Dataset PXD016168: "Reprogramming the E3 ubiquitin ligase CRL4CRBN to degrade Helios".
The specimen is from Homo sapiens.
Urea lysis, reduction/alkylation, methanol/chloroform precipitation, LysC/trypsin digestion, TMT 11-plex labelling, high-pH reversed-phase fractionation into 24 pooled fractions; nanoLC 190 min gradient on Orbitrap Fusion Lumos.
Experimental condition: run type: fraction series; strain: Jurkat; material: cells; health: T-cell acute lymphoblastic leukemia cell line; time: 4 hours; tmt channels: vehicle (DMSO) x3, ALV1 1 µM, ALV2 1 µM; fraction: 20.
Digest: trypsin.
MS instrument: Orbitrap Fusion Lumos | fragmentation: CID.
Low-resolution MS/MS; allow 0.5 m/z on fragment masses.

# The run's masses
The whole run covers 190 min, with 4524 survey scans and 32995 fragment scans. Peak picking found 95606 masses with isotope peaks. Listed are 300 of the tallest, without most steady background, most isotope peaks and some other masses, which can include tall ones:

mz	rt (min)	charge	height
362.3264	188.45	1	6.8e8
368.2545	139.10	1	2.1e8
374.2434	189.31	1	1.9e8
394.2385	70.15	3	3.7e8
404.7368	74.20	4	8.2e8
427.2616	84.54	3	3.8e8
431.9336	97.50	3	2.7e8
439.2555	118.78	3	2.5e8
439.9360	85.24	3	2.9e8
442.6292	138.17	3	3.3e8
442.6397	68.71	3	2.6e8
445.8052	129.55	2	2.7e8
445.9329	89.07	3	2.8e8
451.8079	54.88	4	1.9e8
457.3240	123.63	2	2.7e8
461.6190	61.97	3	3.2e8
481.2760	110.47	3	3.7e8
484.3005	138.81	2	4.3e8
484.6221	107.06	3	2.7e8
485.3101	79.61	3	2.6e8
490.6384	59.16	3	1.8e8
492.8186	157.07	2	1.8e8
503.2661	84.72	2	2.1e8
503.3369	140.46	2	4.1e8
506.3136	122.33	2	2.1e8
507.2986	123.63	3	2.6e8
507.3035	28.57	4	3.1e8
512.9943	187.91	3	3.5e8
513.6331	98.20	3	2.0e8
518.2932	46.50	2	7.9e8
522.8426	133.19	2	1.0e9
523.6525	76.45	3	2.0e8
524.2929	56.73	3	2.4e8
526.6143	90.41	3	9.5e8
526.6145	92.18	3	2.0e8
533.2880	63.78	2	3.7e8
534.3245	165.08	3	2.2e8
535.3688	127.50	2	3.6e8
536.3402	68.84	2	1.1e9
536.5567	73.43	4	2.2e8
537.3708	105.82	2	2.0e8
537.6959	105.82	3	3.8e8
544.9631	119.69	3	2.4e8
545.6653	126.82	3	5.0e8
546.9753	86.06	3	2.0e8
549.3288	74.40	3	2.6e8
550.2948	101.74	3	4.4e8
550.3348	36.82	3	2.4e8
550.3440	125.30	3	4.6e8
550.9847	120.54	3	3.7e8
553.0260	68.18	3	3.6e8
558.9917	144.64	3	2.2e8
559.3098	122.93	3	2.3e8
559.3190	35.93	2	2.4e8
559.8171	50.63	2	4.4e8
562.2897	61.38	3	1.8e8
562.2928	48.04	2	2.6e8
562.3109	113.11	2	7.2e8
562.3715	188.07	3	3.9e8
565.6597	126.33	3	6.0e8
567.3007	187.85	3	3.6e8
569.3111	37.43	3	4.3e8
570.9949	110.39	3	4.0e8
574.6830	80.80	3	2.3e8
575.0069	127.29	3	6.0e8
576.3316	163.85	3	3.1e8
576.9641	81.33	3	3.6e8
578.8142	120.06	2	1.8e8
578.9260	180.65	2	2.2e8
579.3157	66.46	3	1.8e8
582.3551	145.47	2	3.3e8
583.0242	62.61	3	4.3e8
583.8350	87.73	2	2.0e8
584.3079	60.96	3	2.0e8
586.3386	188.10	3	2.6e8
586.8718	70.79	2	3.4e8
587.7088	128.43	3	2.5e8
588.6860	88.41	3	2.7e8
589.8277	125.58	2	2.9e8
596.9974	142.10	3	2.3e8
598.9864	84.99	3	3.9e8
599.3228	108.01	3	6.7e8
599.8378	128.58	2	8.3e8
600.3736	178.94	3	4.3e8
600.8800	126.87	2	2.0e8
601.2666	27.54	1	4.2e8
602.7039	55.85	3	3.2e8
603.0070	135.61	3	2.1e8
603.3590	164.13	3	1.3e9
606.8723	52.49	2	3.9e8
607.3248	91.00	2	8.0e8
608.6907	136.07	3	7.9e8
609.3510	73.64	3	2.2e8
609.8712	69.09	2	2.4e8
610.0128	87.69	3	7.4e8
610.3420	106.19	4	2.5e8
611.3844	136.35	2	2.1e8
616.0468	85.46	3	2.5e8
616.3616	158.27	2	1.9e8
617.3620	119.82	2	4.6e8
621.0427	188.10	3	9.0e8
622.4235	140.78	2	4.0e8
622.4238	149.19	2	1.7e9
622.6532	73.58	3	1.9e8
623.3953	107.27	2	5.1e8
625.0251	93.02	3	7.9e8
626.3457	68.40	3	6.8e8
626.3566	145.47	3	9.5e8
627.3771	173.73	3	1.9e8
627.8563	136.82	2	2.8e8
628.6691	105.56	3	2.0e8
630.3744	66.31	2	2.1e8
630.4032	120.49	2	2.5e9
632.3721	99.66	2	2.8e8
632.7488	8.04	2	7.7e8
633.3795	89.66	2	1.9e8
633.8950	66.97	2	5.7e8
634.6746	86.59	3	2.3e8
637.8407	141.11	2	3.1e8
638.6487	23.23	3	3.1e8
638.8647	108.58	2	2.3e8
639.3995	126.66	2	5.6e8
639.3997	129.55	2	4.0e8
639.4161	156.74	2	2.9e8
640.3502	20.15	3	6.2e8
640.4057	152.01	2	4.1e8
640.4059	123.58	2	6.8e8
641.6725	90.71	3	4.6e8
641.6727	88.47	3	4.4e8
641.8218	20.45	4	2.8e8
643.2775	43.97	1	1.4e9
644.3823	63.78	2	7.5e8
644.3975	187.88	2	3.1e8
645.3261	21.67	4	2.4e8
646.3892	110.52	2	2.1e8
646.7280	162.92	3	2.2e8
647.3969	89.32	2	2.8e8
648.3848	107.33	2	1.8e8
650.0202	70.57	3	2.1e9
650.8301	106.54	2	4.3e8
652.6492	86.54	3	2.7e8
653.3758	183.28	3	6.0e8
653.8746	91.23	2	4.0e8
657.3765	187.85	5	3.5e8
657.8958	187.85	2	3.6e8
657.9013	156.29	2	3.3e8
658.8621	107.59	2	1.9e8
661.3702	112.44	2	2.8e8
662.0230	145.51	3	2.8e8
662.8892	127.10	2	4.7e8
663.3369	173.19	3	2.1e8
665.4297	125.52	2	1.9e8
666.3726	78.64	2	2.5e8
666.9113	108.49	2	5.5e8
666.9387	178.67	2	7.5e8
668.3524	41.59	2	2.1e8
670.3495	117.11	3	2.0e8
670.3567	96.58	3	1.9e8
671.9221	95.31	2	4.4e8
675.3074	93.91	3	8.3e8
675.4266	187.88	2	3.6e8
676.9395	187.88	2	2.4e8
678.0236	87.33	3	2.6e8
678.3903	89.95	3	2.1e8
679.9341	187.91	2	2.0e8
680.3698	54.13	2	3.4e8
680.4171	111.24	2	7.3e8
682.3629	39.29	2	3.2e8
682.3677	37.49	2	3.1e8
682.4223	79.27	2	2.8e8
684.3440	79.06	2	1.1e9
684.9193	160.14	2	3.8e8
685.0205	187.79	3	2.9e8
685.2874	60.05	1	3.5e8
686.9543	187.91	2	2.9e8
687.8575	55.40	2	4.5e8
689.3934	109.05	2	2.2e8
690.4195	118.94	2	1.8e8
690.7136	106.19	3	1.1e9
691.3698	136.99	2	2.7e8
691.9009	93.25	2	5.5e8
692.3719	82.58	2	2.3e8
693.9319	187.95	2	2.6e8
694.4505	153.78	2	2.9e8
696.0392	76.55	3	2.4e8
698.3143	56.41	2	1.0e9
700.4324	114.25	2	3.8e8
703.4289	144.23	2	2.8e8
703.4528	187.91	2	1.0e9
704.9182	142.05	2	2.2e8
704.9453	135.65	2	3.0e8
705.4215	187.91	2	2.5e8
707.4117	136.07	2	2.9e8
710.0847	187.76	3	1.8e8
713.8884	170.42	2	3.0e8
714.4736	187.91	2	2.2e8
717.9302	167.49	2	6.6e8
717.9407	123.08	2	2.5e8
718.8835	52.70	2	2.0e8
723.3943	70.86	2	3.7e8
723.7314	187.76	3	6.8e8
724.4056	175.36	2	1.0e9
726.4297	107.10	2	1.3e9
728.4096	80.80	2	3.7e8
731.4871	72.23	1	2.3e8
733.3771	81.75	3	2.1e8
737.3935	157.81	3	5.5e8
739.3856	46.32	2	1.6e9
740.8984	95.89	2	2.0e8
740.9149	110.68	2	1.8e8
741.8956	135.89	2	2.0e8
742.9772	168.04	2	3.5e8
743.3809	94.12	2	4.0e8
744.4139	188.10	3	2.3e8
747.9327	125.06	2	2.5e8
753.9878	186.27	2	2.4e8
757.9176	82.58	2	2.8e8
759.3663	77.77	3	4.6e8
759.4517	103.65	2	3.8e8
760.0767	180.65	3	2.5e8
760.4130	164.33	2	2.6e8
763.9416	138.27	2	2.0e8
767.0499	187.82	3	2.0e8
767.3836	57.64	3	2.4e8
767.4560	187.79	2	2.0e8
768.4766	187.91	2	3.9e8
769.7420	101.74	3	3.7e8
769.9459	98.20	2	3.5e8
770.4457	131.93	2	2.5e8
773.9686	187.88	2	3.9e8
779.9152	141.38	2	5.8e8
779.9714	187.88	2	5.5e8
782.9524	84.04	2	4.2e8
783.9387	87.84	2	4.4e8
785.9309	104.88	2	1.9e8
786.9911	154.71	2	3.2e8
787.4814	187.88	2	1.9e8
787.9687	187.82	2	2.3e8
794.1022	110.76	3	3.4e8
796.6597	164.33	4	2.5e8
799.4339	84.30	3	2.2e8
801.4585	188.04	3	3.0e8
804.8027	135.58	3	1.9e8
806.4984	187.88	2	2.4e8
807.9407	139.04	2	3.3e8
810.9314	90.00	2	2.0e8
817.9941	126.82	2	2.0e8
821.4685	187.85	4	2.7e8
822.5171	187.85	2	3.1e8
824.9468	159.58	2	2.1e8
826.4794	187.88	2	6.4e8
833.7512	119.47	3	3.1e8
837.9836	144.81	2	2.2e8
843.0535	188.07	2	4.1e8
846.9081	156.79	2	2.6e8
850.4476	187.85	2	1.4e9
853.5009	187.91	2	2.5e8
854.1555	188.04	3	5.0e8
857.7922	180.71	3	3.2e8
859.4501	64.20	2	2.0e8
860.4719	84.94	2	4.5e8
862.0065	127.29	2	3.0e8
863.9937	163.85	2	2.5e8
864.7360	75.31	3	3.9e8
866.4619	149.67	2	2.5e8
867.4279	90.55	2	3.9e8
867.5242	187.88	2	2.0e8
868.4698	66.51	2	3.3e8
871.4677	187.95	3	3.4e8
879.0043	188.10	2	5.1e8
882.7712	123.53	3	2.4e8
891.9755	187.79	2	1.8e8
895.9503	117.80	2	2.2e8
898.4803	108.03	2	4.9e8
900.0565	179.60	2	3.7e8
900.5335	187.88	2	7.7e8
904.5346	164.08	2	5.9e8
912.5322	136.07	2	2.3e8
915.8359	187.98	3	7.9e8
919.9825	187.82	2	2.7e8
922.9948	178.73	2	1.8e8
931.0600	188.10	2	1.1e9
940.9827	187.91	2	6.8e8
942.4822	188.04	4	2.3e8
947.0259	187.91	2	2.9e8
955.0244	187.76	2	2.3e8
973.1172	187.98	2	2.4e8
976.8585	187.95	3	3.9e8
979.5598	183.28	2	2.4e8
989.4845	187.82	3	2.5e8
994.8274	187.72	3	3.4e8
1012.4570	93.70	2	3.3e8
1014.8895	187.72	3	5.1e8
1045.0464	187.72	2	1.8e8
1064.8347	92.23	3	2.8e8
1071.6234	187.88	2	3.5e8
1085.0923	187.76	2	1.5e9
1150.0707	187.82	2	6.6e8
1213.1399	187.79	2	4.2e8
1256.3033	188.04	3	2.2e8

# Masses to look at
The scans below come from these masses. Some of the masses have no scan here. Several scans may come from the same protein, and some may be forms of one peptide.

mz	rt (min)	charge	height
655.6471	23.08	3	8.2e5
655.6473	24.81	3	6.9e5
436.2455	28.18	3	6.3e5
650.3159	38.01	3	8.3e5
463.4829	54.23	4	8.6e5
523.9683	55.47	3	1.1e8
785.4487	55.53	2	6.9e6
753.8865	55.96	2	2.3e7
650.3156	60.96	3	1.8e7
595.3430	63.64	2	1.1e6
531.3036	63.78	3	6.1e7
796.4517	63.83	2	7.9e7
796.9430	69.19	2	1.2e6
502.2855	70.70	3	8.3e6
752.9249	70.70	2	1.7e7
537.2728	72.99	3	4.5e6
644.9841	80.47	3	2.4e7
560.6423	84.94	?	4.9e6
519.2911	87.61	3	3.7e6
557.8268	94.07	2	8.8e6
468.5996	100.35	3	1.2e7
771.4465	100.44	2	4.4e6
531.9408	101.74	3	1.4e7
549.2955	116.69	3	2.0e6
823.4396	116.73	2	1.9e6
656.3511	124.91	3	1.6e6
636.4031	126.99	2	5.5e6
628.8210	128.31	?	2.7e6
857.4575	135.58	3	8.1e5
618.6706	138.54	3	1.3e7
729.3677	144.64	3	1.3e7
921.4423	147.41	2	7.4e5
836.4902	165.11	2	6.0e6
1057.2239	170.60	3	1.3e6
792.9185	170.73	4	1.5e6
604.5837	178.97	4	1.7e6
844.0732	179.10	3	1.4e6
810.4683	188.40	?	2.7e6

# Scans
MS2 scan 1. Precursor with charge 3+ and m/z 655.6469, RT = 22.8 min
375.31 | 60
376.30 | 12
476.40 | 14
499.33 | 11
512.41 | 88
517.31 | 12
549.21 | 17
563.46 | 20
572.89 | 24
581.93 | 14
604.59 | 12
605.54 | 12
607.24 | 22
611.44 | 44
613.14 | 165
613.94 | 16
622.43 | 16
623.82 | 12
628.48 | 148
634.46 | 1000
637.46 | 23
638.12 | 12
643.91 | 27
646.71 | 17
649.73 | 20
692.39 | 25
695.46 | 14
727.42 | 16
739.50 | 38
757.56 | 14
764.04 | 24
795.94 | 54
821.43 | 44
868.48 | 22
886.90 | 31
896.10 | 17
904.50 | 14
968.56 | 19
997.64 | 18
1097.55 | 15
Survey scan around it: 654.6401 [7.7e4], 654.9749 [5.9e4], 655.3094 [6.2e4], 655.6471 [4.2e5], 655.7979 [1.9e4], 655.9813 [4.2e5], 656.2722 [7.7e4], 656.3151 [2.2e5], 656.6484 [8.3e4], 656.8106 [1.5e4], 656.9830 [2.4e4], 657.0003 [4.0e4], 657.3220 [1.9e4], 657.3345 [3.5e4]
Likeliest peptide: (+229.16)-M(+15.99)VSEEM(+15.99)EEQVHSIR, 0.99
Assignments: 375.31: y3, 512.41: y4, 611.44: y5, 739.50: y6, 868.48: y7, 572.89: y9^2, 637.46: y10^2, 692.39: b4, 821.43: b5, 1097.55: b7, 795.94: b11^2, 628.48: y10-18^2, 886.90: b13-18^2, 649.73: prec-18^3, 376.30: y3+i

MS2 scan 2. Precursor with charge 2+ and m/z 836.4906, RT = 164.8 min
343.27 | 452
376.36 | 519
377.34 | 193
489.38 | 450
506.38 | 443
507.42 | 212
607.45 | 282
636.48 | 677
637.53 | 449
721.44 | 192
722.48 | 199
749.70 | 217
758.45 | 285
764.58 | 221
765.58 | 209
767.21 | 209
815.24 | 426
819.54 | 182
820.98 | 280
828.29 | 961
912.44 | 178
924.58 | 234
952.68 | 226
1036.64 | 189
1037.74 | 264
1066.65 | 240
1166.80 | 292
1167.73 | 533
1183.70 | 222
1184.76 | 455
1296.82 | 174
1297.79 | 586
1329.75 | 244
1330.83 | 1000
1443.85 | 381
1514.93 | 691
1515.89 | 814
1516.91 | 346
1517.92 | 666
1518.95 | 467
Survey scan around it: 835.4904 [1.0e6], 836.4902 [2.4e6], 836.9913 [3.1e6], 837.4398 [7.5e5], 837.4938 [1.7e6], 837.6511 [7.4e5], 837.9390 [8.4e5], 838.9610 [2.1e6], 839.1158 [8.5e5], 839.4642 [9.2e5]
Likeliest peptide: (+229.16)-LYTNDSIFLK(+229.16), 0.99
Assignments: 376.36: y1, 489.38: y2, 636.48: y3, 749.70: y4, 1166.80: y8, 1329.75: y9, 343.27: b1, 506.38: b2, 607.45: b3, 721.44: b4, 1036.64: b7, 1183.70: b8, 1296.82: b9, 819.54: y5-17 or b5-17

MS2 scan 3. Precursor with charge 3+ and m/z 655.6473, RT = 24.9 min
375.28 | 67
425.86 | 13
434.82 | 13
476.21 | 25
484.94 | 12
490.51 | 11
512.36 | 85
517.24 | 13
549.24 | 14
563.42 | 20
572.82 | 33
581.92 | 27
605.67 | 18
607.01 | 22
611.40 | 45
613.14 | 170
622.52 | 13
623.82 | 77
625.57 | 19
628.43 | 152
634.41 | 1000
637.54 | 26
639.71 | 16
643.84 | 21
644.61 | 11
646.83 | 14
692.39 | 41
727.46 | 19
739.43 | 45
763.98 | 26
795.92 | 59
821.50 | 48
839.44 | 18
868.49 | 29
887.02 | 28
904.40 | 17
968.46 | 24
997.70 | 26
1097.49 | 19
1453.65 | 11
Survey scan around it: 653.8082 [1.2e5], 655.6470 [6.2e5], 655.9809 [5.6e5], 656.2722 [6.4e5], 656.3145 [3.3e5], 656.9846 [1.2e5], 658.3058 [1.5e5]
Same precursor as scan 1, but 2 min later. Shared peaks include that scan's b11^2, y3, y4, y5, y6, y7, y9^2 and y10^2.
Likeliest peptide: (+229.16)-M(+15.99)VSEEM(+15.99)EEQVHSIR, 0.99
Assignments: 375.28: y3, 512.36: y4, 611.40: y5, 739.43: y6, 868.49: y7, 997.70: y8, 572.82: y9^2, 637.54: y10^2, 476.21: b2, 692.39: b4, 821.50: b5, 968.46: b6, 1097.49: b7, 1453.65: b10, 795.92: b11^2, 628.43: y10-18^2, 887.02: b13-18^2

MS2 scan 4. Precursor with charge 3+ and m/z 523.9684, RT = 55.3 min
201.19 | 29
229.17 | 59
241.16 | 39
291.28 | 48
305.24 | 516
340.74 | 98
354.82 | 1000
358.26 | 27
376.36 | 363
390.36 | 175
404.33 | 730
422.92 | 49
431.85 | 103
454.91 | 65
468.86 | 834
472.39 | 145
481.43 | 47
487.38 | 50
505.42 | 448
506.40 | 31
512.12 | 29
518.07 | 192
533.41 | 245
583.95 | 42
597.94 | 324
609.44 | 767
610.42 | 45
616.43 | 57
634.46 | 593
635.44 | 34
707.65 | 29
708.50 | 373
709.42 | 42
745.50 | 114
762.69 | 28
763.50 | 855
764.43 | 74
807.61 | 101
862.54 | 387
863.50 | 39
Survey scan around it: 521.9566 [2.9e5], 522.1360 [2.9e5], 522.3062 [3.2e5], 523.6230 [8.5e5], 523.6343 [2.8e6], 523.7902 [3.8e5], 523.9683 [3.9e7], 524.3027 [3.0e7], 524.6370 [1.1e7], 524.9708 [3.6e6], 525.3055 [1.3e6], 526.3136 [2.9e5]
Likeliest peptide: (+229.16)-LEHVVEEEK(+229.16), 0.99
Assignments: 376.36: y1, 505.42: y2, 634.46: y3, 763.50: y4, 862.54: y5, 431.85: y5^2, 481.43: y6^2, 472.39: b2, 609.44: b3, 305.24: b3^2, 708.50: b4, 354.82: b4^2, 807.61: b5, 404.33: b5^2, 468.86: b6^2, 533.41: b7^2, 597.94: b8^2, 358.26: y1-18, 487.38: y2-18, 616.43: y3-18, 745.50: y4-18, 422.92: y5-18^2, 518.07: prec-18^3, 506.40: y2+i, 610.42: b3+i, 635.44: y3+i, 709.42: b4+i, 764.43: y4+i, 863.50: y5+i

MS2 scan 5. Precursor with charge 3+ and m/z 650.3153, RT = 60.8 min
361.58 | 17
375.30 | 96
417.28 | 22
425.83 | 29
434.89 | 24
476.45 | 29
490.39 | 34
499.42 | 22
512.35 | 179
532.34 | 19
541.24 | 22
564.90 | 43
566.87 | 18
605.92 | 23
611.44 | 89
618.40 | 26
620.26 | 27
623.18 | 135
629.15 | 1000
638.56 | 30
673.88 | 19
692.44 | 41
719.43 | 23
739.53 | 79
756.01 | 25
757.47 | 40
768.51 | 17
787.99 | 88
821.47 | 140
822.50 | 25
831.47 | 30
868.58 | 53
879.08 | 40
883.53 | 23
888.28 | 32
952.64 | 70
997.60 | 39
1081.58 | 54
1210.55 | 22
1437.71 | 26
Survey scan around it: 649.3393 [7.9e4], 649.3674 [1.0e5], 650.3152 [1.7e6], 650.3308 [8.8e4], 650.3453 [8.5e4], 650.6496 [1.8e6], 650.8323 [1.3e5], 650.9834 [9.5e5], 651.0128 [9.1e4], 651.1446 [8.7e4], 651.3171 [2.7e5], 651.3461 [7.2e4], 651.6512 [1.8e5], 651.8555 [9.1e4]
Against scan 1, this peptide measures about 15.99 Da lighter. The peaks in common include that scan's b4, b5, y3, y4, y5, y6 and y7. Shifted by that mass, divided by the ion's charge: scan 1's b7 to 1081.58, b11^2 to 787.99, y9^2 to 564.90, y10^2 to 629.15.
Likeliest peptide: (+229.16)-M(+15.99)VSEEMEEQVHSIR, 0.99
Assignments: 375.30: y3, 512.35: y4, 611.44: y5, 739.53: y6, 868.58: y7, 434.89: y7^2, 997.60: y8, 499.42: y8^2, 564.90: y9^2, 629.15: y10^2, 476.45: b2, 692.44: b4, 821.47: b5, 952.64: b6, 1081.58: b7, 541.24: b7^2, 1210.55: b8, 605.92: b8^2, 1437.71: b10, 719.43: b10^2, 787.99: b11^2, 831.47: b12^2, 888.28: b13^2, 425.83: y7-18^2, 490.39: y8-18^2, 879.08: b13-18^2

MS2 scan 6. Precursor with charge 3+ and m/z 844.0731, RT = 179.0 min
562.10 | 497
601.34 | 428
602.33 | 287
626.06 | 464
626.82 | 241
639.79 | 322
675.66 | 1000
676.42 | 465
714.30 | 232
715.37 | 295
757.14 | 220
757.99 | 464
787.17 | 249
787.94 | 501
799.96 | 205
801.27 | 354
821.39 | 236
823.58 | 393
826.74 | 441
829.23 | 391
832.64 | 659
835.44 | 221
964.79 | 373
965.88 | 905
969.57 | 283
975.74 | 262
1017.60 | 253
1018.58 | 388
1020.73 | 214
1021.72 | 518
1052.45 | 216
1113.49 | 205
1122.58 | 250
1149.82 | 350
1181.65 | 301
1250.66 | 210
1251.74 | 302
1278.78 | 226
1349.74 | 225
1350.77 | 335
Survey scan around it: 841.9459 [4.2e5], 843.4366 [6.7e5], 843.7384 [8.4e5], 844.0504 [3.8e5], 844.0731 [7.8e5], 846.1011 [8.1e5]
Likeliest peptide: no reliable match

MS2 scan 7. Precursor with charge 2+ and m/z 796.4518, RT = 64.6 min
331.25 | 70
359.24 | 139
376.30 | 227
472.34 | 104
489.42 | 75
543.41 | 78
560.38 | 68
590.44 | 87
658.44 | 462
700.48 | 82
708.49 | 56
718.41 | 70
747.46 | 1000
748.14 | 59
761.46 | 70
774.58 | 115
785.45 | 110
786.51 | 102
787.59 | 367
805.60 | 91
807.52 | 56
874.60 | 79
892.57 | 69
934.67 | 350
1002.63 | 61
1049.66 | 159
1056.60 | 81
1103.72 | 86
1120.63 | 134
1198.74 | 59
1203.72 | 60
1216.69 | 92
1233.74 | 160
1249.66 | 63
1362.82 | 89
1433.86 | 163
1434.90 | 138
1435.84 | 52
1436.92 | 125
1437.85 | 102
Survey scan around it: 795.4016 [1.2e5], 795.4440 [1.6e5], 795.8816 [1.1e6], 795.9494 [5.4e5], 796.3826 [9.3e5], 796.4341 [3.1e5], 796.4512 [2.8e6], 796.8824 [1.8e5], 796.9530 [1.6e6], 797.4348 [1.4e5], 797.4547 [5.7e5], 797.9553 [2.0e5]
Likeliest peptide: (+229.16)-ELADESQTLK(+229.16), 0.99
Assignments: 376.30: y1, 489.42: y2, 590.44: y3, 718.41: y4, 805.60: y5, 934.67: y6, 1049.66: y7, 1120.63: y8, 1233.74: y9, 359.24: b1, 472.34: b2, 543.41: b3, 658.44: b4, 874.60: b6, 1002.63: b7, 1216.69: b9, 700.48: y4-18, 1198.74: b9-18, 331.25: a1, 1103.72: b8 or y8-17, 787.59: prec-18^2

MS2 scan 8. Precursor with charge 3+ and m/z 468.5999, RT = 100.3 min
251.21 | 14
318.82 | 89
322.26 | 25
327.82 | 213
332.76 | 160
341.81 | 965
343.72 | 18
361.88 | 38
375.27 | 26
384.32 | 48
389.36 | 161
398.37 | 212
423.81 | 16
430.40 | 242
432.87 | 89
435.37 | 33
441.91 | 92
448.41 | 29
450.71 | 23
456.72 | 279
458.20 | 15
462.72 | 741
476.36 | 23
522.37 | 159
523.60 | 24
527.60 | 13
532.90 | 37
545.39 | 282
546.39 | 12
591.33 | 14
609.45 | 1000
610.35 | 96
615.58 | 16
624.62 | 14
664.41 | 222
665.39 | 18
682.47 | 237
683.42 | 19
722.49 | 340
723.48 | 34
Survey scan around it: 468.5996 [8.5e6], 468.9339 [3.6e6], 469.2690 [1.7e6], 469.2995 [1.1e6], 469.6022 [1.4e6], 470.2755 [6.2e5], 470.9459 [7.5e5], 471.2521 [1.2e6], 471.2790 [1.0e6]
Likeliest peptide: (+229.16)-LSN(+0.98)HISSLFR, 0.95
Assignments: 322.26: y2, 435.37: y3, 522.37: y4, 609.45: y5, 722.49: y6, 361.88: y6^2, 430.40: b2, 545.39: b3, 682.47: b4, 341.81: b4^2, 398.37: b5^2, 441.91: b6^2, 664.41: b4-18, 389.36: b5-18^2, 432.87: b6-18^2, 476.36: b7-18^2, 532.90: b8-18^2, 462.72: prec-18^3, 546.39: b3+i, 610.35: y5+i, 665.39: b4-18+i, 683.42: b4+i, 723.48: y6+i

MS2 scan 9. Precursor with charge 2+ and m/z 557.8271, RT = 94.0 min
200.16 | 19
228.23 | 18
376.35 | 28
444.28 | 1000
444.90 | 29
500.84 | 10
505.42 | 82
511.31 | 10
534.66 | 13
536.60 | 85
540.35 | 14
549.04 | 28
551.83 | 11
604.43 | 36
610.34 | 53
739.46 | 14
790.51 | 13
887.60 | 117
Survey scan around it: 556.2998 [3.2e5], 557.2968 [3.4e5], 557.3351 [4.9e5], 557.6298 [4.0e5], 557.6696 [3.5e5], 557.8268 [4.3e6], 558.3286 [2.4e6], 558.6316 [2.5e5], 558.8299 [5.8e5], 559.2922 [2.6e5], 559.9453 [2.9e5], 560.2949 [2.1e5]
Likeliest peptide: NLPWVEK(+229.16), 0.99
Assignments: 376.35: y1, 505.42: y2, 604.43: y3, 887.60: y5, 444.28: y5^2, 228.23: b2, 511.31: b4, 610.34: b5, 739.46: b6, 200.16: a2, 549.04: prec-18^2

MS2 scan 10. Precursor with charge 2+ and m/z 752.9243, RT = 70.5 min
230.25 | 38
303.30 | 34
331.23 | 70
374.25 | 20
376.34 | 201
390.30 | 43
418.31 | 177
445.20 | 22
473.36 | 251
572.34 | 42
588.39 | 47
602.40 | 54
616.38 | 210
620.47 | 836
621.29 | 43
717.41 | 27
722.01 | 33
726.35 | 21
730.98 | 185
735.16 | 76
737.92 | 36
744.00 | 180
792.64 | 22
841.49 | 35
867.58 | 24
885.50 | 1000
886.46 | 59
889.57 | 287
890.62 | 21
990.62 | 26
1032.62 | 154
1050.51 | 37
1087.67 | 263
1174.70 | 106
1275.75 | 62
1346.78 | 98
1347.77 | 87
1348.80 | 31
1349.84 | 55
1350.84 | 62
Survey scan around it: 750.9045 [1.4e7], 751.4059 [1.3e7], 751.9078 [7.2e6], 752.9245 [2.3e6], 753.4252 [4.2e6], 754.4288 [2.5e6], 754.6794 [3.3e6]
Likeliest peptide: (+229.16)-TSPTPGDFPK(+229.16), 0.99
Assignments: 376.34: y1, 473.36: y2, 620.47: y3, 792.64: y5, 889.57: y6, 990.62: y7, 1087.67: y8, 1174.70: y9, 331.23: b1, 418.31: b2, 616.38: b4, 885.50: b7, 1032.62: b8, 602.40: y3-18, 717.41: y4-18, 867.58: b7-18, 303.30: a1, 390.30: a2, 588.39: a4, 744.00: prec-18^2, 621.29: y3+i, 886.46: b7+i, 890.62: y6+i

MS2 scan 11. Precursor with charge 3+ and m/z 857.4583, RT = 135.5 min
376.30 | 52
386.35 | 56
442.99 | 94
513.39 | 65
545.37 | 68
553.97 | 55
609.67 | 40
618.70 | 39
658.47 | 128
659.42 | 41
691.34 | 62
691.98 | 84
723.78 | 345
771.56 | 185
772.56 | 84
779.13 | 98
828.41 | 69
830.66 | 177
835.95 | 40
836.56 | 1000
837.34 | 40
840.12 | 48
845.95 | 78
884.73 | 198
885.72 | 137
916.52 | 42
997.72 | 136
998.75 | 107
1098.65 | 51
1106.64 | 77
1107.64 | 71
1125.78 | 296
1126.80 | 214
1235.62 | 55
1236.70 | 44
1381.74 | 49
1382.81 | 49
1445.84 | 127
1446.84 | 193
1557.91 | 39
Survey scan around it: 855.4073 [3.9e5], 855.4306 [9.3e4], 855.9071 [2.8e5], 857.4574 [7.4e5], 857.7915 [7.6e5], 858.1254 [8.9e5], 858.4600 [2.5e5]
Likeliest peptide: (+229.16)-SNNILLLQPIESDDM(+15.99)EHK(+229.16), 0.99
Assignments: 376.30: y1, 513.39: y2, 1106.64: y7, 553.97: y7^2, 1235.62: y8, 1445.84: y10, 723.78: y10^2, 545.37: b3, 658.47: b4, 771.56: b5, 884.73: b6, 442.99: b6^2, 997.72: b7, 1125.78: b8, 659.42: b4+i, 772.56: b5+i, 885.72: b6+i, 998.75: b7+i, 1126.80: b8+i, 1236.70: y8+i

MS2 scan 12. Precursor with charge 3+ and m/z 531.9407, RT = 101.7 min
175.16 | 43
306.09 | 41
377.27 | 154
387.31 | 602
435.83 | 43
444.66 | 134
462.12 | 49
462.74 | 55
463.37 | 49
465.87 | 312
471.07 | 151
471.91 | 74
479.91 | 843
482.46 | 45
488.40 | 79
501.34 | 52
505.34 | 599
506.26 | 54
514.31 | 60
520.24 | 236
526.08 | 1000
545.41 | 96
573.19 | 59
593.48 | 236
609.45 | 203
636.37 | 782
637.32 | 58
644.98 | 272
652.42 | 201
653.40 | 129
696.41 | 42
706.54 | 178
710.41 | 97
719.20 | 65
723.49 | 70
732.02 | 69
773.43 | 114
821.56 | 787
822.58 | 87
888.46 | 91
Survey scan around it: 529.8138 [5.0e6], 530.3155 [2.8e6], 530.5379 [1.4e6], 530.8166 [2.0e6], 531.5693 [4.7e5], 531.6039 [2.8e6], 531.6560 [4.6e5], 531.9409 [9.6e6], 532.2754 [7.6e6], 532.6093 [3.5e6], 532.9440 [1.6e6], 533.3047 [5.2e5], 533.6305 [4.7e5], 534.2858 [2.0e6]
Likeliest peptide: (+229.16)-YSLLDHMQAMR, 0.99
Assignments: 175.16: y1, 306.09: y2, 377.27: y3, 505.34: y4, 636.37: y5, 773.43: y6, 387.31: y6^2, 888.46: y7, 444.66: y7^2, 501.34: y8^2, 593.48: b3, 706.54: b4, 821.56: b5, 479.91: b6^2, 545.41: b7^2, 609.45: b8^2, 644.98: b9^2, 710.41: b10^2, 488.40: y4-17, 435.83: y7-18^2, 471.07: b6-18^2, 526.08: prec-18^3, 506.26: y4+i, 637.32: y5+i, 822.58: b5+i

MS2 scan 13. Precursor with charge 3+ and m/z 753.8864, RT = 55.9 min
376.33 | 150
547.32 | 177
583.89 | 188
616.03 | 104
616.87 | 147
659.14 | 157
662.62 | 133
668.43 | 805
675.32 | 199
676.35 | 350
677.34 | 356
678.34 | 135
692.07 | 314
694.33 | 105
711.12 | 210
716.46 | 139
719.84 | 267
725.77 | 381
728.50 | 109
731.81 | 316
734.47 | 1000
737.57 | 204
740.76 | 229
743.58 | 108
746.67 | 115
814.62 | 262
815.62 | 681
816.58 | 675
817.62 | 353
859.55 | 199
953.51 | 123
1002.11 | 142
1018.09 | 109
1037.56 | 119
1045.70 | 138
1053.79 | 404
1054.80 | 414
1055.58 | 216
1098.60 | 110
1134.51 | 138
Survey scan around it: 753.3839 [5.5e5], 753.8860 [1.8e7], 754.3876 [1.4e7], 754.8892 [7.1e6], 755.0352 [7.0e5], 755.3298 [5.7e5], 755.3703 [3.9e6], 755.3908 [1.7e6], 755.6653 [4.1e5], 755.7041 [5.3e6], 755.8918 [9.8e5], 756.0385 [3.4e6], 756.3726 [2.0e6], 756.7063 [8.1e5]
Likeliest peptide: not identified

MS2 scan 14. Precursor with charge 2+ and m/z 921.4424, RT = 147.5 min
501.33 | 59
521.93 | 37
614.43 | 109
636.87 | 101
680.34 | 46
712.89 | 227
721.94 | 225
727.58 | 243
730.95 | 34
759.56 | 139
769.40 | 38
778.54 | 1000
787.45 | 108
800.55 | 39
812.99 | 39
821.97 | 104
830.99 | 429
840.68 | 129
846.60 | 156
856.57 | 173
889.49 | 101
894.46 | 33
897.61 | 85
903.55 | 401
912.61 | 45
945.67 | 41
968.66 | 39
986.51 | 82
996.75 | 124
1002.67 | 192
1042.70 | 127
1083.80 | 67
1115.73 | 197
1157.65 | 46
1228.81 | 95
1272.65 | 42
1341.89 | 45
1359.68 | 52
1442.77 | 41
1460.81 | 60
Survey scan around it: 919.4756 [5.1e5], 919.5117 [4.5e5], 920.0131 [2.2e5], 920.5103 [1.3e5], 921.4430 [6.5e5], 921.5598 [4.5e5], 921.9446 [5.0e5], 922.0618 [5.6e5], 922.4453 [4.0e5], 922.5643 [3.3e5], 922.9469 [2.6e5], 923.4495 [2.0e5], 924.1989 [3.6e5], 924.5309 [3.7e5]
Likeliest peptide: (+229.16)-QQQLEWDDSTLSY, 0.99
Assignments: 800.55: y7, 986.51: y8, 1115.73: y9, 1228.81: y10, 614.43: b3, 727.58: b4, 856.57: b5, 1042.70: b6, 1157.65: b7, 1272.65: b8, 1359.68: b9, 1460.81: b10, 968.66: y8-18, 1341.89: b9-18, 1442.77: b10-18, 912.61: prec-18^2

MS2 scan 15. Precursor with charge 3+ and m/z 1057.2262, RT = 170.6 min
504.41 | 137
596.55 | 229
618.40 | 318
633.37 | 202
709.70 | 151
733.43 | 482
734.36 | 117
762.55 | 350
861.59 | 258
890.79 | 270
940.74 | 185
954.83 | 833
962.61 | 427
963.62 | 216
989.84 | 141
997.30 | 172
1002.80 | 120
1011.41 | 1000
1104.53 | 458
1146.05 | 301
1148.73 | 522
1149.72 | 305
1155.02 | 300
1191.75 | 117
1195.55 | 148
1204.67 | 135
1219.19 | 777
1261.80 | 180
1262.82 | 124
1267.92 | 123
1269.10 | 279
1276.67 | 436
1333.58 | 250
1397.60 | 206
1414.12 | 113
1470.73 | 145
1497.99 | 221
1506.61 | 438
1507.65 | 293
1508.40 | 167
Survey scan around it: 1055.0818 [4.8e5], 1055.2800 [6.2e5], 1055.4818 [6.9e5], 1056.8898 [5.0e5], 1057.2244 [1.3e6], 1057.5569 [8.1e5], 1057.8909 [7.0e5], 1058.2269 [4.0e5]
Likeliest peptide: (+229.16)-LC(+57.02)DDTK(+229.16)PETFN(+0.98)QLWTVEEQK(+229.16), 0.75 or (+229.16)-LC(+57.02)DDTK(+229.16)PETFNQ(+0.98)LWTVEEQK(+229.16), 0.15
Assignments under the best match: 504.41: y2, 633.37: y3, 762.55: y4, 861.59: y5, 962.61: y6, 1148.73: y7, 1261.80: y8, 1219.19: y16^2, 1276.67: y17^2, 1414.12: y19^2, 618.40: b3, 733.43: b4, 1191.75: b6, 596.55: b6^2, 709.70: b8^2, 954.83: b12^2, 1011.41: b13^2, 1104.53: b14^2, 1155.02: b15^2, 1204.67: b16^2, 1269.10: b17^2, 1397.60: b19^2, 1267.92: y17-18^2, 1002.80: b13-18^2, 734.36: b4+i, 963.62: y6+i, 1149.72: y7+i, 1262.82: y8+i

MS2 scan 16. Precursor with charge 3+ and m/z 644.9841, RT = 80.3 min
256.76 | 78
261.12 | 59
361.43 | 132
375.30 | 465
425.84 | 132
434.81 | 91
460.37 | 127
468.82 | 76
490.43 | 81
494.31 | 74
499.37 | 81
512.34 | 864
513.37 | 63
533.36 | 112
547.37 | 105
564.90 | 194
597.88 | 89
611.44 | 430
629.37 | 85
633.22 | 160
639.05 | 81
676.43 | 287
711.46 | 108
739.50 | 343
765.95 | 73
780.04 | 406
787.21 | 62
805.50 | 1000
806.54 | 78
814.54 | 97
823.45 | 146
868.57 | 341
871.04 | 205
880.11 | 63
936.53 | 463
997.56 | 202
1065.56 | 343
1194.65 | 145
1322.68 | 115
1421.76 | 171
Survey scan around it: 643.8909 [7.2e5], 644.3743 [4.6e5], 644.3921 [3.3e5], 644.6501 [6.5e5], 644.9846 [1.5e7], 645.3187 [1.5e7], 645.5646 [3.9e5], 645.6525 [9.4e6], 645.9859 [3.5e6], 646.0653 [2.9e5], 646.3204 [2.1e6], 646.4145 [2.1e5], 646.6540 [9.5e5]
Against scan 5, this peptide measures about 15.99 Da lighter. Recurring here: scan 5's y5, y6, y7, y7^2, y8, y8^2, y9^2 and y10^2. Moved by the same mass: scan 5's b2 to 460.37, b4 to 676.43, b5 to 805.50, b6 to 936.53, b7 to 1065.56.
Likeliest peptide: (+229.16)-MVSEEMEEQVHSIR, 0.99
Assignments: 375.30: y3, 512.34: y4, 256.76: y4^2, 611.44: y5, 739.50: y6, 868.57: y7, 434.81: y7^2, 997.56: y8, 499.37: y8^2, 564.90: y9^2, 629.37: y10^2, 787.21: y13^2, 460.37: b2, 547.37: b3, 676.43: b4, 805.50: b5, 936.53: b6, 468.82: b6^2, 1065.56: b7, 533.36: b7^2, 1194.65: b8, 597.88: b8^2, 1322.68: b9, 1421.76: b10, 711.46: b10^2, 780.04: b11^2, 823.45: b12^2, 880.11: b13^2, 494.31: y4-18, 425.84: y7-18^2, 490.43: y8-18^2, 814.54: b12-18^2, 871.04: b13-18^2, 639.05: prec-18^3, 513.37: y4+i, 806.54: b5+i

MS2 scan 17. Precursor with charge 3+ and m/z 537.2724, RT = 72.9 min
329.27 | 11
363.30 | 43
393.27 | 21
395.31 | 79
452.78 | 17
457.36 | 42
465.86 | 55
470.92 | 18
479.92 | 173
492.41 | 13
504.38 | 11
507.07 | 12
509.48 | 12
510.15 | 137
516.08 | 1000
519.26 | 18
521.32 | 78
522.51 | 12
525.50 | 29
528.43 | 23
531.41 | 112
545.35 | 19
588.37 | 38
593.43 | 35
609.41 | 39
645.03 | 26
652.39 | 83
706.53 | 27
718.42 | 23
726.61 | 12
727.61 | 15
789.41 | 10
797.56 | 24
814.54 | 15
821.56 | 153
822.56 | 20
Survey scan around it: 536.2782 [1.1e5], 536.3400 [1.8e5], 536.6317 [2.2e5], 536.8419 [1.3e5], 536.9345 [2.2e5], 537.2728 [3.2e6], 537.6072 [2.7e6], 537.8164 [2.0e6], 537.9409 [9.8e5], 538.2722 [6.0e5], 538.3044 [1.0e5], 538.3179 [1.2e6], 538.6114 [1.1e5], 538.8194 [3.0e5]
Against scan 12, this peptide measures about 16.00 Da heavier. Recurring here: scan 12's b3, b4, b5, b6^2 and b9^2. Shifted by that mass, divided by the ion's charge: scan 12's b10^2 to 718.42, y4 to 521.32, y5 to 652.39, y6 to 789.41, y6^2 to 395.31.
Likeliest peptide: (+229.16)-YSLLDHMQAM(+15.99)R, 0.99
Assignments: 521.32: y4, 652.39: y5, 789.41: y6, 395.31: y6^2, 593.43: b3, 706.53: b4, 821.56: b5, 479.92: b6^2, 645.03: b9^2, 718.42: b10^2, 531.41: prec-18^3, 522.51: y4+i, 822.56: b5+i

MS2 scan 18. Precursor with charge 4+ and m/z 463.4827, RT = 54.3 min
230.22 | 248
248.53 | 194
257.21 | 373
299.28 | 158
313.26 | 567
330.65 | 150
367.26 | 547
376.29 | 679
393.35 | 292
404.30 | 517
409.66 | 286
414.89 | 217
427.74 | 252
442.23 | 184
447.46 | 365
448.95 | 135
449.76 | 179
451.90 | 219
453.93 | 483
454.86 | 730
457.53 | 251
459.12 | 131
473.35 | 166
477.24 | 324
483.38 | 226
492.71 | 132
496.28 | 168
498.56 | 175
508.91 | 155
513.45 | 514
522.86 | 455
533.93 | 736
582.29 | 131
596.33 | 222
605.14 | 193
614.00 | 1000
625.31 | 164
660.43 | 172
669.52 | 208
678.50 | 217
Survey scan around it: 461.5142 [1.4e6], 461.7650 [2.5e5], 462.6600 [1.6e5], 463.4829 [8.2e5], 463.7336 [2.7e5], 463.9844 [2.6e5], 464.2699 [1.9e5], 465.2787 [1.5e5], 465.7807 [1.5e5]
Likeliest peptide: (+229.16)-HEEC(+57.02)C(+57.02)VFFHK(+229.16), 0.99
Assignments: 376.29: y1, 513.45: y2, 257.21: y2^2, 660.43: y3, 404.30: y4^2, 453.93: y5^2, 533.93: y6^2, 614.00: y7^2, 678.50: y8^2, 367.26: b1, 496.28: b2, 625.31: b3, 313.26: b3^2, 393.35: b4^2, 473.35: b5^2, 522.86: b6^2, 596.33: b7^2, 459.12: prec-18^4

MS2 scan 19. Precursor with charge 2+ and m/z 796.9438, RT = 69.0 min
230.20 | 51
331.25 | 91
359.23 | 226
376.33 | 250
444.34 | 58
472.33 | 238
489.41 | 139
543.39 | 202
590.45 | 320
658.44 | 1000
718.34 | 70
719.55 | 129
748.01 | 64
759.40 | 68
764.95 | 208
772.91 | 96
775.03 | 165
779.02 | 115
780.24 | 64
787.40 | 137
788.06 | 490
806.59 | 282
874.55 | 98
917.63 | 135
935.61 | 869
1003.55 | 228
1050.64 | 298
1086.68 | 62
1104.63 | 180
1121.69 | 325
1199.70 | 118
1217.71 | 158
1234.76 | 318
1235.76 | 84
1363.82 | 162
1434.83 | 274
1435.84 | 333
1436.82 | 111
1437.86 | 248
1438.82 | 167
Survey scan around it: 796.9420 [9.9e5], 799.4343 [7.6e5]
Relative to scan 7, this peptide measures about 0.98 Da heavier. The peaks in common include that scan's b1, b2, b3, b4, b6, y1, y2 and y3.
Likeliest peptide: (+229.16)-ELADESQ(+0.98)TLK(+229.16), 0.99
Assignments: 376.33: y1, 489.41: y2, 590.45: y3, 719.55: y4, 806.59: y5, 935.61: y6, 1050.64: y7, 1121.69: y8, 1234.76: y9, 359.23: b1, 472.33: b2, 543.39: b3, 658.44: b4, 787.40: b5, 874.55: b6, 1003.55: b7, 1104.63: b8, 1217.71: b9, 917.63: y6-18, 1086.68: b8-18, 1199.70: b9-18, 331.25: a1, 444.34: a2, 759.40: a5, 788.06: prec-18^2, 1235.76: y9+i

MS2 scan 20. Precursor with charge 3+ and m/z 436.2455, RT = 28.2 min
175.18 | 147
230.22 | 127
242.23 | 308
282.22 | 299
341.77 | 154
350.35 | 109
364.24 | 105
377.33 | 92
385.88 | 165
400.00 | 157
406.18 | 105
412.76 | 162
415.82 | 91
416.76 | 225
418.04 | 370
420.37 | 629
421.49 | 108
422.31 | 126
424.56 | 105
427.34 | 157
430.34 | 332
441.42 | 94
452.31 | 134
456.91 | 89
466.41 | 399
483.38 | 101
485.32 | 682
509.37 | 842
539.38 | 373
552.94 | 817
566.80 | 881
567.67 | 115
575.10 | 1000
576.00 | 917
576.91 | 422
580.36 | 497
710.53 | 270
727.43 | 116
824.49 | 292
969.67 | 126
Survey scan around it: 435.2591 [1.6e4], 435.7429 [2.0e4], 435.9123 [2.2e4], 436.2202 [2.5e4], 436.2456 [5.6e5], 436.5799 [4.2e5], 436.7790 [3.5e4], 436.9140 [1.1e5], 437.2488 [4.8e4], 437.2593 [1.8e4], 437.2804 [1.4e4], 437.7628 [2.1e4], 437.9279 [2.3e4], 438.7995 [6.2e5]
Likeliest peptide: (+229.16)-PRPFAGGGYR, 0.99
Assignments: 175.18: y1, 452.31: y4, 509.37: y5, 580.36: y6, 824.49: y8, 412.76: y8^2, 483.38: b2, 242.23: b2^2, 400.00: b5^2, 456.91: b7^2, 969.67: b8, 485.32: b8^2, 566.80: b9^2, 377.33: y3-18, 466.41: b2-17, 710.53: b4-17, 364.24: y7^2 or b4^2, 727.43: y7 or b4, 430.34: prec-18^3

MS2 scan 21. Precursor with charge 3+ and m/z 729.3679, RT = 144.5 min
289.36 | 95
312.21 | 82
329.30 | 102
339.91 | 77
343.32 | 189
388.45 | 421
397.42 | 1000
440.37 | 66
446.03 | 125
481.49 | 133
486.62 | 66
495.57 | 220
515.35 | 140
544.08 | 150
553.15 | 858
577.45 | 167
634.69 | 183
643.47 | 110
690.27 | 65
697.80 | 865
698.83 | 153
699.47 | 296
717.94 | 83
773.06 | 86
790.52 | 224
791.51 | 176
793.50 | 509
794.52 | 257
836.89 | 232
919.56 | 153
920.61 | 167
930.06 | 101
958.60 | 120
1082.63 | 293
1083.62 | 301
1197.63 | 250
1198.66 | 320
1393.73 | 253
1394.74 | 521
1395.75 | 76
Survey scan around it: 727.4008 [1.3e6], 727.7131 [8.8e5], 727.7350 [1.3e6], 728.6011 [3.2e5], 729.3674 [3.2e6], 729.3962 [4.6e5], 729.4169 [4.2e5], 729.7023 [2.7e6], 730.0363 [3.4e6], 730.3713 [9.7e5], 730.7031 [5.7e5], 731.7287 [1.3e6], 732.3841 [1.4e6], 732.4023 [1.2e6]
Likeliest peptide: (+229.16)-IPHTDPVDYEFQWGPR, 0.99
Assignments: 329.30: y3, 515.35: y4, 643.47: y5, 790.52: y6, 919.56: y7, 1082.63: y8, 1197.63: y9, 1393.73: y11, 697.80: y11^2, 343.32: b1, 440.37: b2, 577.45: b3, 289.36: b3^2, 339.91: b4^2, 793.50: b5, 397.42: b5^2, 446.03: b6^2, 495.57: b7^2, 553.15: b8^2, 634.69: b9^2, 836.89: b12^2, 312.21: y3-17, 544.08: b8-18^2, 920.61: b13-18^2, 794.52: b5+i

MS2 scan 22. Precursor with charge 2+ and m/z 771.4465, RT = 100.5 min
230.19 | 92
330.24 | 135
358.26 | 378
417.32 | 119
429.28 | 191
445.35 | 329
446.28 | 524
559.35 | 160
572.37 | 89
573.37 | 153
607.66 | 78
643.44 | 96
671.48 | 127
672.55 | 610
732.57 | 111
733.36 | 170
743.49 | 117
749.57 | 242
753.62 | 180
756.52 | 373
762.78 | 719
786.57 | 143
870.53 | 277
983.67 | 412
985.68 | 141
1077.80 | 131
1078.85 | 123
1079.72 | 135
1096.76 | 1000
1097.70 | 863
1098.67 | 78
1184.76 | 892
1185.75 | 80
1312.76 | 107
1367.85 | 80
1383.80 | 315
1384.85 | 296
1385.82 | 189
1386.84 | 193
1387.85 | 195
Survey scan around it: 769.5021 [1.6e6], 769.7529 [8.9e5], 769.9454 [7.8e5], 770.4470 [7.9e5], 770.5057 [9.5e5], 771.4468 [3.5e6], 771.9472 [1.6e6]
Likeliest peptide: (+229.16)-QSPTLNLLPSSR, 0.99
Assignments: 446.28: y4, 559.35: y5, 672.55: y6, 786.57: y7, 1097.70: y10, 1184.76: y11, 358.26: b1, 445.35: b2, 643.44: b4, 756.52: b5, 870.53: b6, 983.67: b7, 1096.76: b8, 1367.85: b11, 429.28: y4-17, 330.24: a1, 417.32: a2, 1079.72: b8-17 or y10-18, 762.78: prec-18^2, 1098.67: y10+i, 1185.75: y11+i

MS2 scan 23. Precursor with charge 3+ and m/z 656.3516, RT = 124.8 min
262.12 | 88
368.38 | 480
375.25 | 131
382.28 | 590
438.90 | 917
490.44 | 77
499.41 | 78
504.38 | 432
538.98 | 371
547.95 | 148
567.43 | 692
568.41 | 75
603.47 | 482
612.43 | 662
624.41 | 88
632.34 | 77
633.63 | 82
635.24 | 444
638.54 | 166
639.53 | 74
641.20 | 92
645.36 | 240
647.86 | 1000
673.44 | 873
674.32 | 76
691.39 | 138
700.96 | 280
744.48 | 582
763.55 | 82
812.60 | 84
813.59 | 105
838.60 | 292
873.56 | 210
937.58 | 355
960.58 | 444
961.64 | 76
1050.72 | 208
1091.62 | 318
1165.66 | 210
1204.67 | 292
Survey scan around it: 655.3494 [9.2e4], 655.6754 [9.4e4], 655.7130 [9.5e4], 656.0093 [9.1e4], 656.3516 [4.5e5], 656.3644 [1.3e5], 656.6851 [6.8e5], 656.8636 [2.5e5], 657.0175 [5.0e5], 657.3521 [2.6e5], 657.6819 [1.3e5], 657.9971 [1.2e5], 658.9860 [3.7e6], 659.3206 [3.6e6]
Likeliest peptide: (+229.16)-SLHPVLMSEAPWNTR, 0.99
Assignments: 673.44: y5, 744.48: y6, 873.56: y7, 960.58: y8, 1091.62: y9, 1204.67: y10, 700.96: y12^2, 567.43: b3, 763.55: b5, 382.28: b5^2, 438.90: b6^2, 504.38: b7^2, 547.95: b8^2, 612.43: b9^2, 647.86: b10^2, 538.98: b8-18^2, 568.41: b3+i, 674.32: y5+i, 961.64: y8+i

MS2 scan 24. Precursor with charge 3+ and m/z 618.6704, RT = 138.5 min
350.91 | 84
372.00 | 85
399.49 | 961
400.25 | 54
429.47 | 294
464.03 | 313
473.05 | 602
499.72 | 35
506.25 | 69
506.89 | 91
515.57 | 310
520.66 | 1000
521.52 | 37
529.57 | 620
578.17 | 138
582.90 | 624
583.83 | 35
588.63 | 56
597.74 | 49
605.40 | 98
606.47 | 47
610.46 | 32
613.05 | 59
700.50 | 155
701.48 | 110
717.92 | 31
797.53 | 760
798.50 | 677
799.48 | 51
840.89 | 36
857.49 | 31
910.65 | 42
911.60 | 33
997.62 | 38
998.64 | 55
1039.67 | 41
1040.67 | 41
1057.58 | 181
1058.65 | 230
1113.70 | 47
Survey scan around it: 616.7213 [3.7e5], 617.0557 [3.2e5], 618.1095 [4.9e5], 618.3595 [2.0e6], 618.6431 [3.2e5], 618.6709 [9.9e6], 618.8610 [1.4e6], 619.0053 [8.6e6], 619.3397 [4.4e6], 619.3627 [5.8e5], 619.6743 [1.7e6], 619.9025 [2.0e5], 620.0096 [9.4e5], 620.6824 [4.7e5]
Likeliest peptide: (+229.16)-DFIHDSLPPVLTDR, 0.99
Assignments: 700.50: y6, 350.91: y6^2, 797.53: y7, 399.49: y7^2, 910.65: y8, 997.62: y9, 605.40: b3, 372.00: b4^2, 857.49: b5, 429.47: b5^2, 473.05: b6^2, 1057.58: b7, 529.57: b7^2, 578.17: b8^2, 1039.67: b7-18, 520.66: b7-18^2, 606.47: b3+i

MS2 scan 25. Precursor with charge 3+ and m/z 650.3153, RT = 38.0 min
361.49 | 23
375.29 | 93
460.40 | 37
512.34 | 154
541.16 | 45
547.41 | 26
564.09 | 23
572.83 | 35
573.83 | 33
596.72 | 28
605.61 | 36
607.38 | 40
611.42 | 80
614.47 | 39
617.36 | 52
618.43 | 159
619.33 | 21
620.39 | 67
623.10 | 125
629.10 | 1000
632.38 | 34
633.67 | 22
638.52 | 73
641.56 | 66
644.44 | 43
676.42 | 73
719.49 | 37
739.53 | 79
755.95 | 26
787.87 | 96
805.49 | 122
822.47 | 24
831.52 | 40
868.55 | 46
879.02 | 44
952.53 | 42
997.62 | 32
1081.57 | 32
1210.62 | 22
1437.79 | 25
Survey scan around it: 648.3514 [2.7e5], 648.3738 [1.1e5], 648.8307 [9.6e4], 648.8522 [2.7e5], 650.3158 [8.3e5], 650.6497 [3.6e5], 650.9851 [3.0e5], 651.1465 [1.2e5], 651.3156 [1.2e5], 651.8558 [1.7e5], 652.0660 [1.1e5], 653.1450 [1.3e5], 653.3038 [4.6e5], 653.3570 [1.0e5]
The same precursor as scan 5, but 23 min earlier. A modification may sit on another residue here, which would move the fragments between the two sites. Recurring here: that scan's b11^2, b12^2, y3, y4, y5, y6, y7 and y8.
Likeliest peptide: (+229.16)-MVSEEM(+15.99)EEQVHSIR, 0.99
Assignments: 375.29: y3, 512.34: y4, 611.42: y5, 739.53: y6, 868.55: y7, 997.62: y8, 572.83: y9^2, 460.40: b2, 547.41: b3, 676.42: b4, 805.49: b5, 952.53: b6, 1081.57: b7, 1210.62: b8, 1437.79: b10, 719.49: b10^2, 787.87: b11^2, 831.52: b12^2, 629.10: y10-17^2, 822.47: b12-18^2, 879.02: b13-18^2

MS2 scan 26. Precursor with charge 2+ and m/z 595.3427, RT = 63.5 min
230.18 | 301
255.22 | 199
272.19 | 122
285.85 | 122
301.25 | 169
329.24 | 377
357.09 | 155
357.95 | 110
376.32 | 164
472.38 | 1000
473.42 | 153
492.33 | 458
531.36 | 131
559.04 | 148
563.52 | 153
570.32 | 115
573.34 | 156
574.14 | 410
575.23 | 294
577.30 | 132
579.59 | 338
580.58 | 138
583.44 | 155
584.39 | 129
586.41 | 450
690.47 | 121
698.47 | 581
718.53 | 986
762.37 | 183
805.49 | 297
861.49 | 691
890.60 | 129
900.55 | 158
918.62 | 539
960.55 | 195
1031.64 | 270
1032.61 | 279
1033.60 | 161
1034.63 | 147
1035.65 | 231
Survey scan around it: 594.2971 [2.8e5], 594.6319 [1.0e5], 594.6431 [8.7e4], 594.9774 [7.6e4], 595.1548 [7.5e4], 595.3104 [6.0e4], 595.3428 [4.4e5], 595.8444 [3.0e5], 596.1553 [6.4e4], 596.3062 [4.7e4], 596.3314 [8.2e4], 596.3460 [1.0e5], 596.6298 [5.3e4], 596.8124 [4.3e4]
Likeliest peptide: (+229.16)-VYPESIPR, 0.99
Assignments: 272.19: y2, 472.38: y4, 698.47: y6, 861.49: y7, 329.24: b1, 492.33: b2, 718.53: b4, 805.49: b5, 918.62: b6, 255.22: y2-17, 900.55: b6-18, 690.47: a4, 890.60: a6, 301.25: a1 or y5^2, 586.41: prec-18^2, 473.42: y4+i

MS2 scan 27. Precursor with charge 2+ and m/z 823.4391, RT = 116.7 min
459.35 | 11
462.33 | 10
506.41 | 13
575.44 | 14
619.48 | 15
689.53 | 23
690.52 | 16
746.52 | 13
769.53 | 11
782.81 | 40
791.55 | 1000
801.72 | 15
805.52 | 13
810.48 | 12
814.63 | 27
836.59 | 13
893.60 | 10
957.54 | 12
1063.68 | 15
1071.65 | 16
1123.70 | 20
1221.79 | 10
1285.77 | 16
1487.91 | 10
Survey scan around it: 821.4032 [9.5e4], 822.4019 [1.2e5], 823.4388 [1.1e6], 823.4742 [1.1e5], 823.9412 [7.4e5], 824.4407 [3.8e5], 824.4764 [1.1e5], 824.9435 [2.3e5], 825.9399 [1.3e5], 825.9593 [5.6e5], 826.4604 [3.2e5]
Likeliest peptide: (+229.16)-MTLNFGTEM(+15.99)K(+229.16), 0.90
Assignments: 462.33: b2, 575.44: b3, 689.53: b4, 836.59: b5, 893.60: b6, 1123.70: b8, 814.63: prec-18^2

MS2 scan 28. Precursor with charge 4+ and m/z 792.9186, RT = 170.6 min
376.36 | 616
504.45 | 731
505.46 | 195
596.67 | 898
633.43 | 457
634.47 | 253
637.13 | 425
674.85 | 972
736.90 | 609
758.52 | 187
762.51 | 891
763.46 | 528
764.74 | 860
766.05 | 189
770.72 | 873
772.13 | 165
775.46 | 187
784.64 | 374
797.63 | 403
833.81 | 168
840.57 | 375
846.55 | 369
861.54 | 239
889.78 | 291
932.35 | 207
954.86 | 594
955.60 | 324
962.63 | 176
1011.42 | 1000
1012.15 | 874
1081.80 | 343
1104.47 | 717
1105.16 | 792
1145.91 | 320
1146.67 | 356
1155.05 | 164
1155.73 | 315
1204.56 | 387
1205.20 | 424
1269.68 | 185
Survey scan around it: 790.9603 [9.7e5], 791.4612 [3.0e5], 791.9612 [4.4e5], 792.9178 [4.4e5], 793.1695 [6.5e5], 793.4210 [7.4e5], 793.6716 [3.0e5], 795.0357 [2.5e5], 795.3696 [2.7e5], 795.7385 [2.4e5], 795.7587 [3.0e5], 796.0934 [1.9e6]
Likeliest peptide: (+229.16)-LC(+57.02)DDTK(+229.16)PETFNQLWTVEEQK(+229.16), 0.99
Assignments: 376.36: y1, 504.45: y2, 633.43: y3, 762.51: y4, 861.54: y5, 962.63: y6, 889.78: y18^3, 596.67: b6^2, 833.81: b10^2, 954.86: b12^2, 1011.42: b13^2, 1104.47: b14^2, 1155.05: b15^2, 1204.56: b16^2, 932.35: y13-18^2 or y13-17^2, 505.46: y2+i, 763.46: y4+i

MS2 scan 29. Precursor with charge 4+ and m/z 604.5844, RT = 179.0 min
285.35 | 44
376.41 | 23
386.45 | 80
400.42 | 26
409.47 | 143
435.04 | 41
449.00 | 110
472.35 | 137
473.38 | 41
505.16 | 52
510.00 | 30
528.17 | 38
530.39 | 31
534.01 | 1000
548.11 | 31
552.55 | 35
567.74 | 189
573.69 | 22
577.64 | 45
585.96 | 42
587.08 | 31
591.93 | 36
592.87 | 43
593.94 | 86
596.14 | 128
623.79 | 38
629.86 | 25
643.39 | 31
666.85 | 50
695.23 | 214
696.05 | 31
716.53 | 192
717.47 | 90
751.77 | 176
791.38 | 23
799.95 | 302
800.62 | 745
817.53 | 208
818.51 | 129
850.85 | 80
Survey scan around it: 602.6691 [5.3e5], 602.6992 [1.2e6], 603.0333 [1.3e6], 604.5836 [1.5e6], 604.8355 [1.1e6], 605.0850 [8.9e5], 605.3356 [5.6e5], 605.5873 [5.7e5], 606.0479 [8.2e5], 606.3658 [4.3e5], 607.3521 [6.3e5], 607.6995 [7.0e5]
Likeliest peptide: (+229.16)-ELPFTPLGWHHNNLELLR, 0.99
Assignments: 530.39: y4, 643.39: y5, 695.23: y11^2, 751.77: y12^2, 799.95: y13^2, 534.01: y13^3, 567.74: y14^3, 472.35: b2, 716.53: b4, 817.53: b5, 409.47: b5^2, 473.38: b2+i, 717.47: b4+i, 818.51: b5+i

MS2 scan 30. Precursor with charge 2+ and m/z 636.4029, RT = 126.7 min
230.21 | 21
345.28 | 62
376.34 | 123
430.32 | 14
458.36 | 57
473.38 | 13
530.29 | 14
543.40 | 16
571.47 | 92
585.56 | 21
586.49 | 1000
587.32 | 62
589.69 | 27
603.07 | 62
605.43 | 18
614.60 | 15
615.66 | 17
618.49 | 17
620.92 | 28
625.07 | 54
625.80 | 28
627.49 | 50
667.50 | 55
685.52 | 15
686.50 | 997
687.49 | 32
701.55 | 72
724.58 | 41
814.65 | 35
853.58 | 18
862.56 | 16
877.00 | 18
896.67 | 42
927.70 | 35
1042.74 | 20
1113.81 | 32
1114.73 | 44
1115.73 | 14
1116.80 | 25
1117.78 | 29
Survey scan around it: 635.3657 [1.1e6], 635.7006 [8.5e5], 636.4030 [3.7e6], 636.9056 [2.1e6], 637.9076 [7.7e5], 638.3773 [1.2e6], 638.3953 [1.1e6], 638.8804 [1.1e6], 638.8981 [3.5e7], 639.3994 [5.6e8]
Likeliest peptide: (+229.16)-DLLDPIK(+229.16), 0.90 or (+229.16)-DIIDIPK(+229.16), 0.05
Assignments under the best match: 376.34: y1, 586.49: y3, 701.55: y4, 814.65: y5, 927.70: y6, 345.28: b1, 458.36: b2, 571.47: b3, 686.50: b4, 896.67: b6, 627.49: prec-18^2, 587.32: y3+i, 687.49: b4+i

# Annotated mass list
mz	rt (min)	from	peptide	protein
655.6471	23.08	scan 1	(+229.16)-M(+15.99)VSEEM(+15.99)EEQVHSIR	KIF2C
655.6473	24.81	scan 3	(+229.16)-M(+15.99)VSEEM(+15.99)EEQVHSIR	KIF2C
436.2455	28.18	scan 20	(+229.16)-PRPFAGGGYR	NSFL1C
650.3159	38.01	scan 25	(+229.16)-MVSEEM(+15.99)EEQVHSIR	KIF2C
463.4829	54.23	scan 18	(+229.16)-HEEC(+57.02)C(+57.02)VFFHK(+229.16)	CMTR2
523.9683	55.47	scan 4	(+229.16)-LEHVVEEEK(+229.16)	RFC5
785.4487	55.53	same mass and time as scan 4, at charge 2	(+229.16)-LEHVVEEEK(+229.16)	RFC5
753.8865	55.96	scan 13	unknown	-
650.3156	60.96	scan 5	(+229.16)-M(+15.99)VSEEMEEQVHSIR	KIF2C
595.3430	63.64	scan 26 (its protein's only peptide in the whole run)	(+229.16)-VYPESIPR	RADX (rests on one peptide)
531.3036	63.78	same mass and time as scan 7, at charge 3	(+229.16)-ELADESQTLK(+229.16)	NSFL1C
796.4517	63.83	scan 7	(+229.16)-ELADESQTLK(+229.16)	NSFL1C
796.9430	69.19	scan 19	(+229.16)-ELADESQ(+0.98)TLK(+229.16)	NSFL1C
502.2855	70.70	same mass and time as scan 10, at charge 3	(+229.16)-TSPTPGDFPK(+229.16)	TBC1D2B
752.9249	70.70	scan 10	(+229.16)-TSPTPGDFPK(+229.16)	TBC1D2B
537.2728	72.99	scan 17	(+229.16)-YSLLDHMQAM(+15.99)R	TUBGCP3
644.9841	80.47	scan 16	(+229.16)-MVSEEMEEQVHSIR	KIF2C
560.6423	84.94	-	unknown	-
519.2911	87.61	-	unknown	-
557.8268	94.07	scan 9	NLPWVEK(+229.16)	RFC5
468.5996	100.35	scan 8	(+229.16)-LSN(+0.98)HISSLFR	G6PD
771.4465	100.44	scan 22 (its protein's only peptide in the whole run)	(+229.16)-QSPTLNLLPSSR	UBN2 (rests on one peptide)
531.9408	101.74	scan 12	(+229.16)-YSLLDHMQAMR	TUBGCP3
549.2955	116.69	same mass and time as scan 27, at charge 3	(+229.16)-MTLNFGTEM(+15.99)K(+229.16)	CMTR2
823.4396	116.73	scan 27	(+229.16)-MTLNFGTEM(+15.99)K(+229.16)	CMTR2
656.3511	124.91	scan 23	(+229.16)-SLHPVLMSEAPWNTR	ACTL6A
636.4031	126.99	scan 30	(+229.16)-DLLDPIK(+229.16)	MYCBP2
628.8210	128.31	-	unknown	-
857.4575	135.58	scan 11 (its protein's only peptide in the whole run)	(+229.16)-SNNILLLQPIESDDM(+15.99)EHK(+229.16)	MAP3K11 (rests on one peptide)
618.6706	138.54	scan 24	(+229.16)-DFIHDSLPPVLTDR	RIOX1
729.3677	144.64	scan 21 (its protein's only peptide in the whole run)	(+229.16)-IPHTDPVDYEFQWGPR	NSMCE3 (rests on one peptide)
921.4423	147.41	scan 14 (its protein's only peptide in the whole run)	(+229.16)-QQQLEWDDSTLSY	CLSTN1 (rests on one peptide)
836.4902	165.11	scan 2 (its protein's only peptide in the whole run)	(+229.16)-LYTNDSIFLK(+229.16)	LYSMD1 (rests on one peptide)
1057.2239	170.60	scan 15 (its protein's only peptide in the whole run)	(+229.16)-LC(+57.02)DDTK(+229.16)PETFN(+0.98)QLWTVEEQK(+229.16) (uncertain)	ZZZ3 (rests on one peptide)
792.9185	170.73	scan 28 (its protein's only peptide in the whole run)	(+229.16)-LC(+57.02)DDTK(+229.16)PETFNQLWTVEEQK(+229.16)	ZZZ3 (rests on one peptide)
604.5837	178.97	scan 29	(+229.16)-ELPFTPLGWHHNNLELLR	PIKFYVE
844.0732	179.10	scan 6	unknown	-
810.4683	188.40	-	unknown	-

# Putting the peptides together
- Scans 4 and 9: 2 peptides of Replication factor C subunit 5 (RFC5, P40937). These scans cover residues 19-25 and 186-194 of its 340 residues.
- Scans 7, 19 and 20: 2 peptides of NSFL1 cofactor p47 (NSFL1C, Q9UNZ2). These scans cover residues 147-156 and 347-356 of its 370 residues.
- Scans 18 and 27: 2 peptides of Cap-specific mRNA (nucleoside-2'-O-)-methyltransferase 2 (CMTR2, Q8IYT2). These scans cover residues 333-342 and 360-369 of its 770 residues.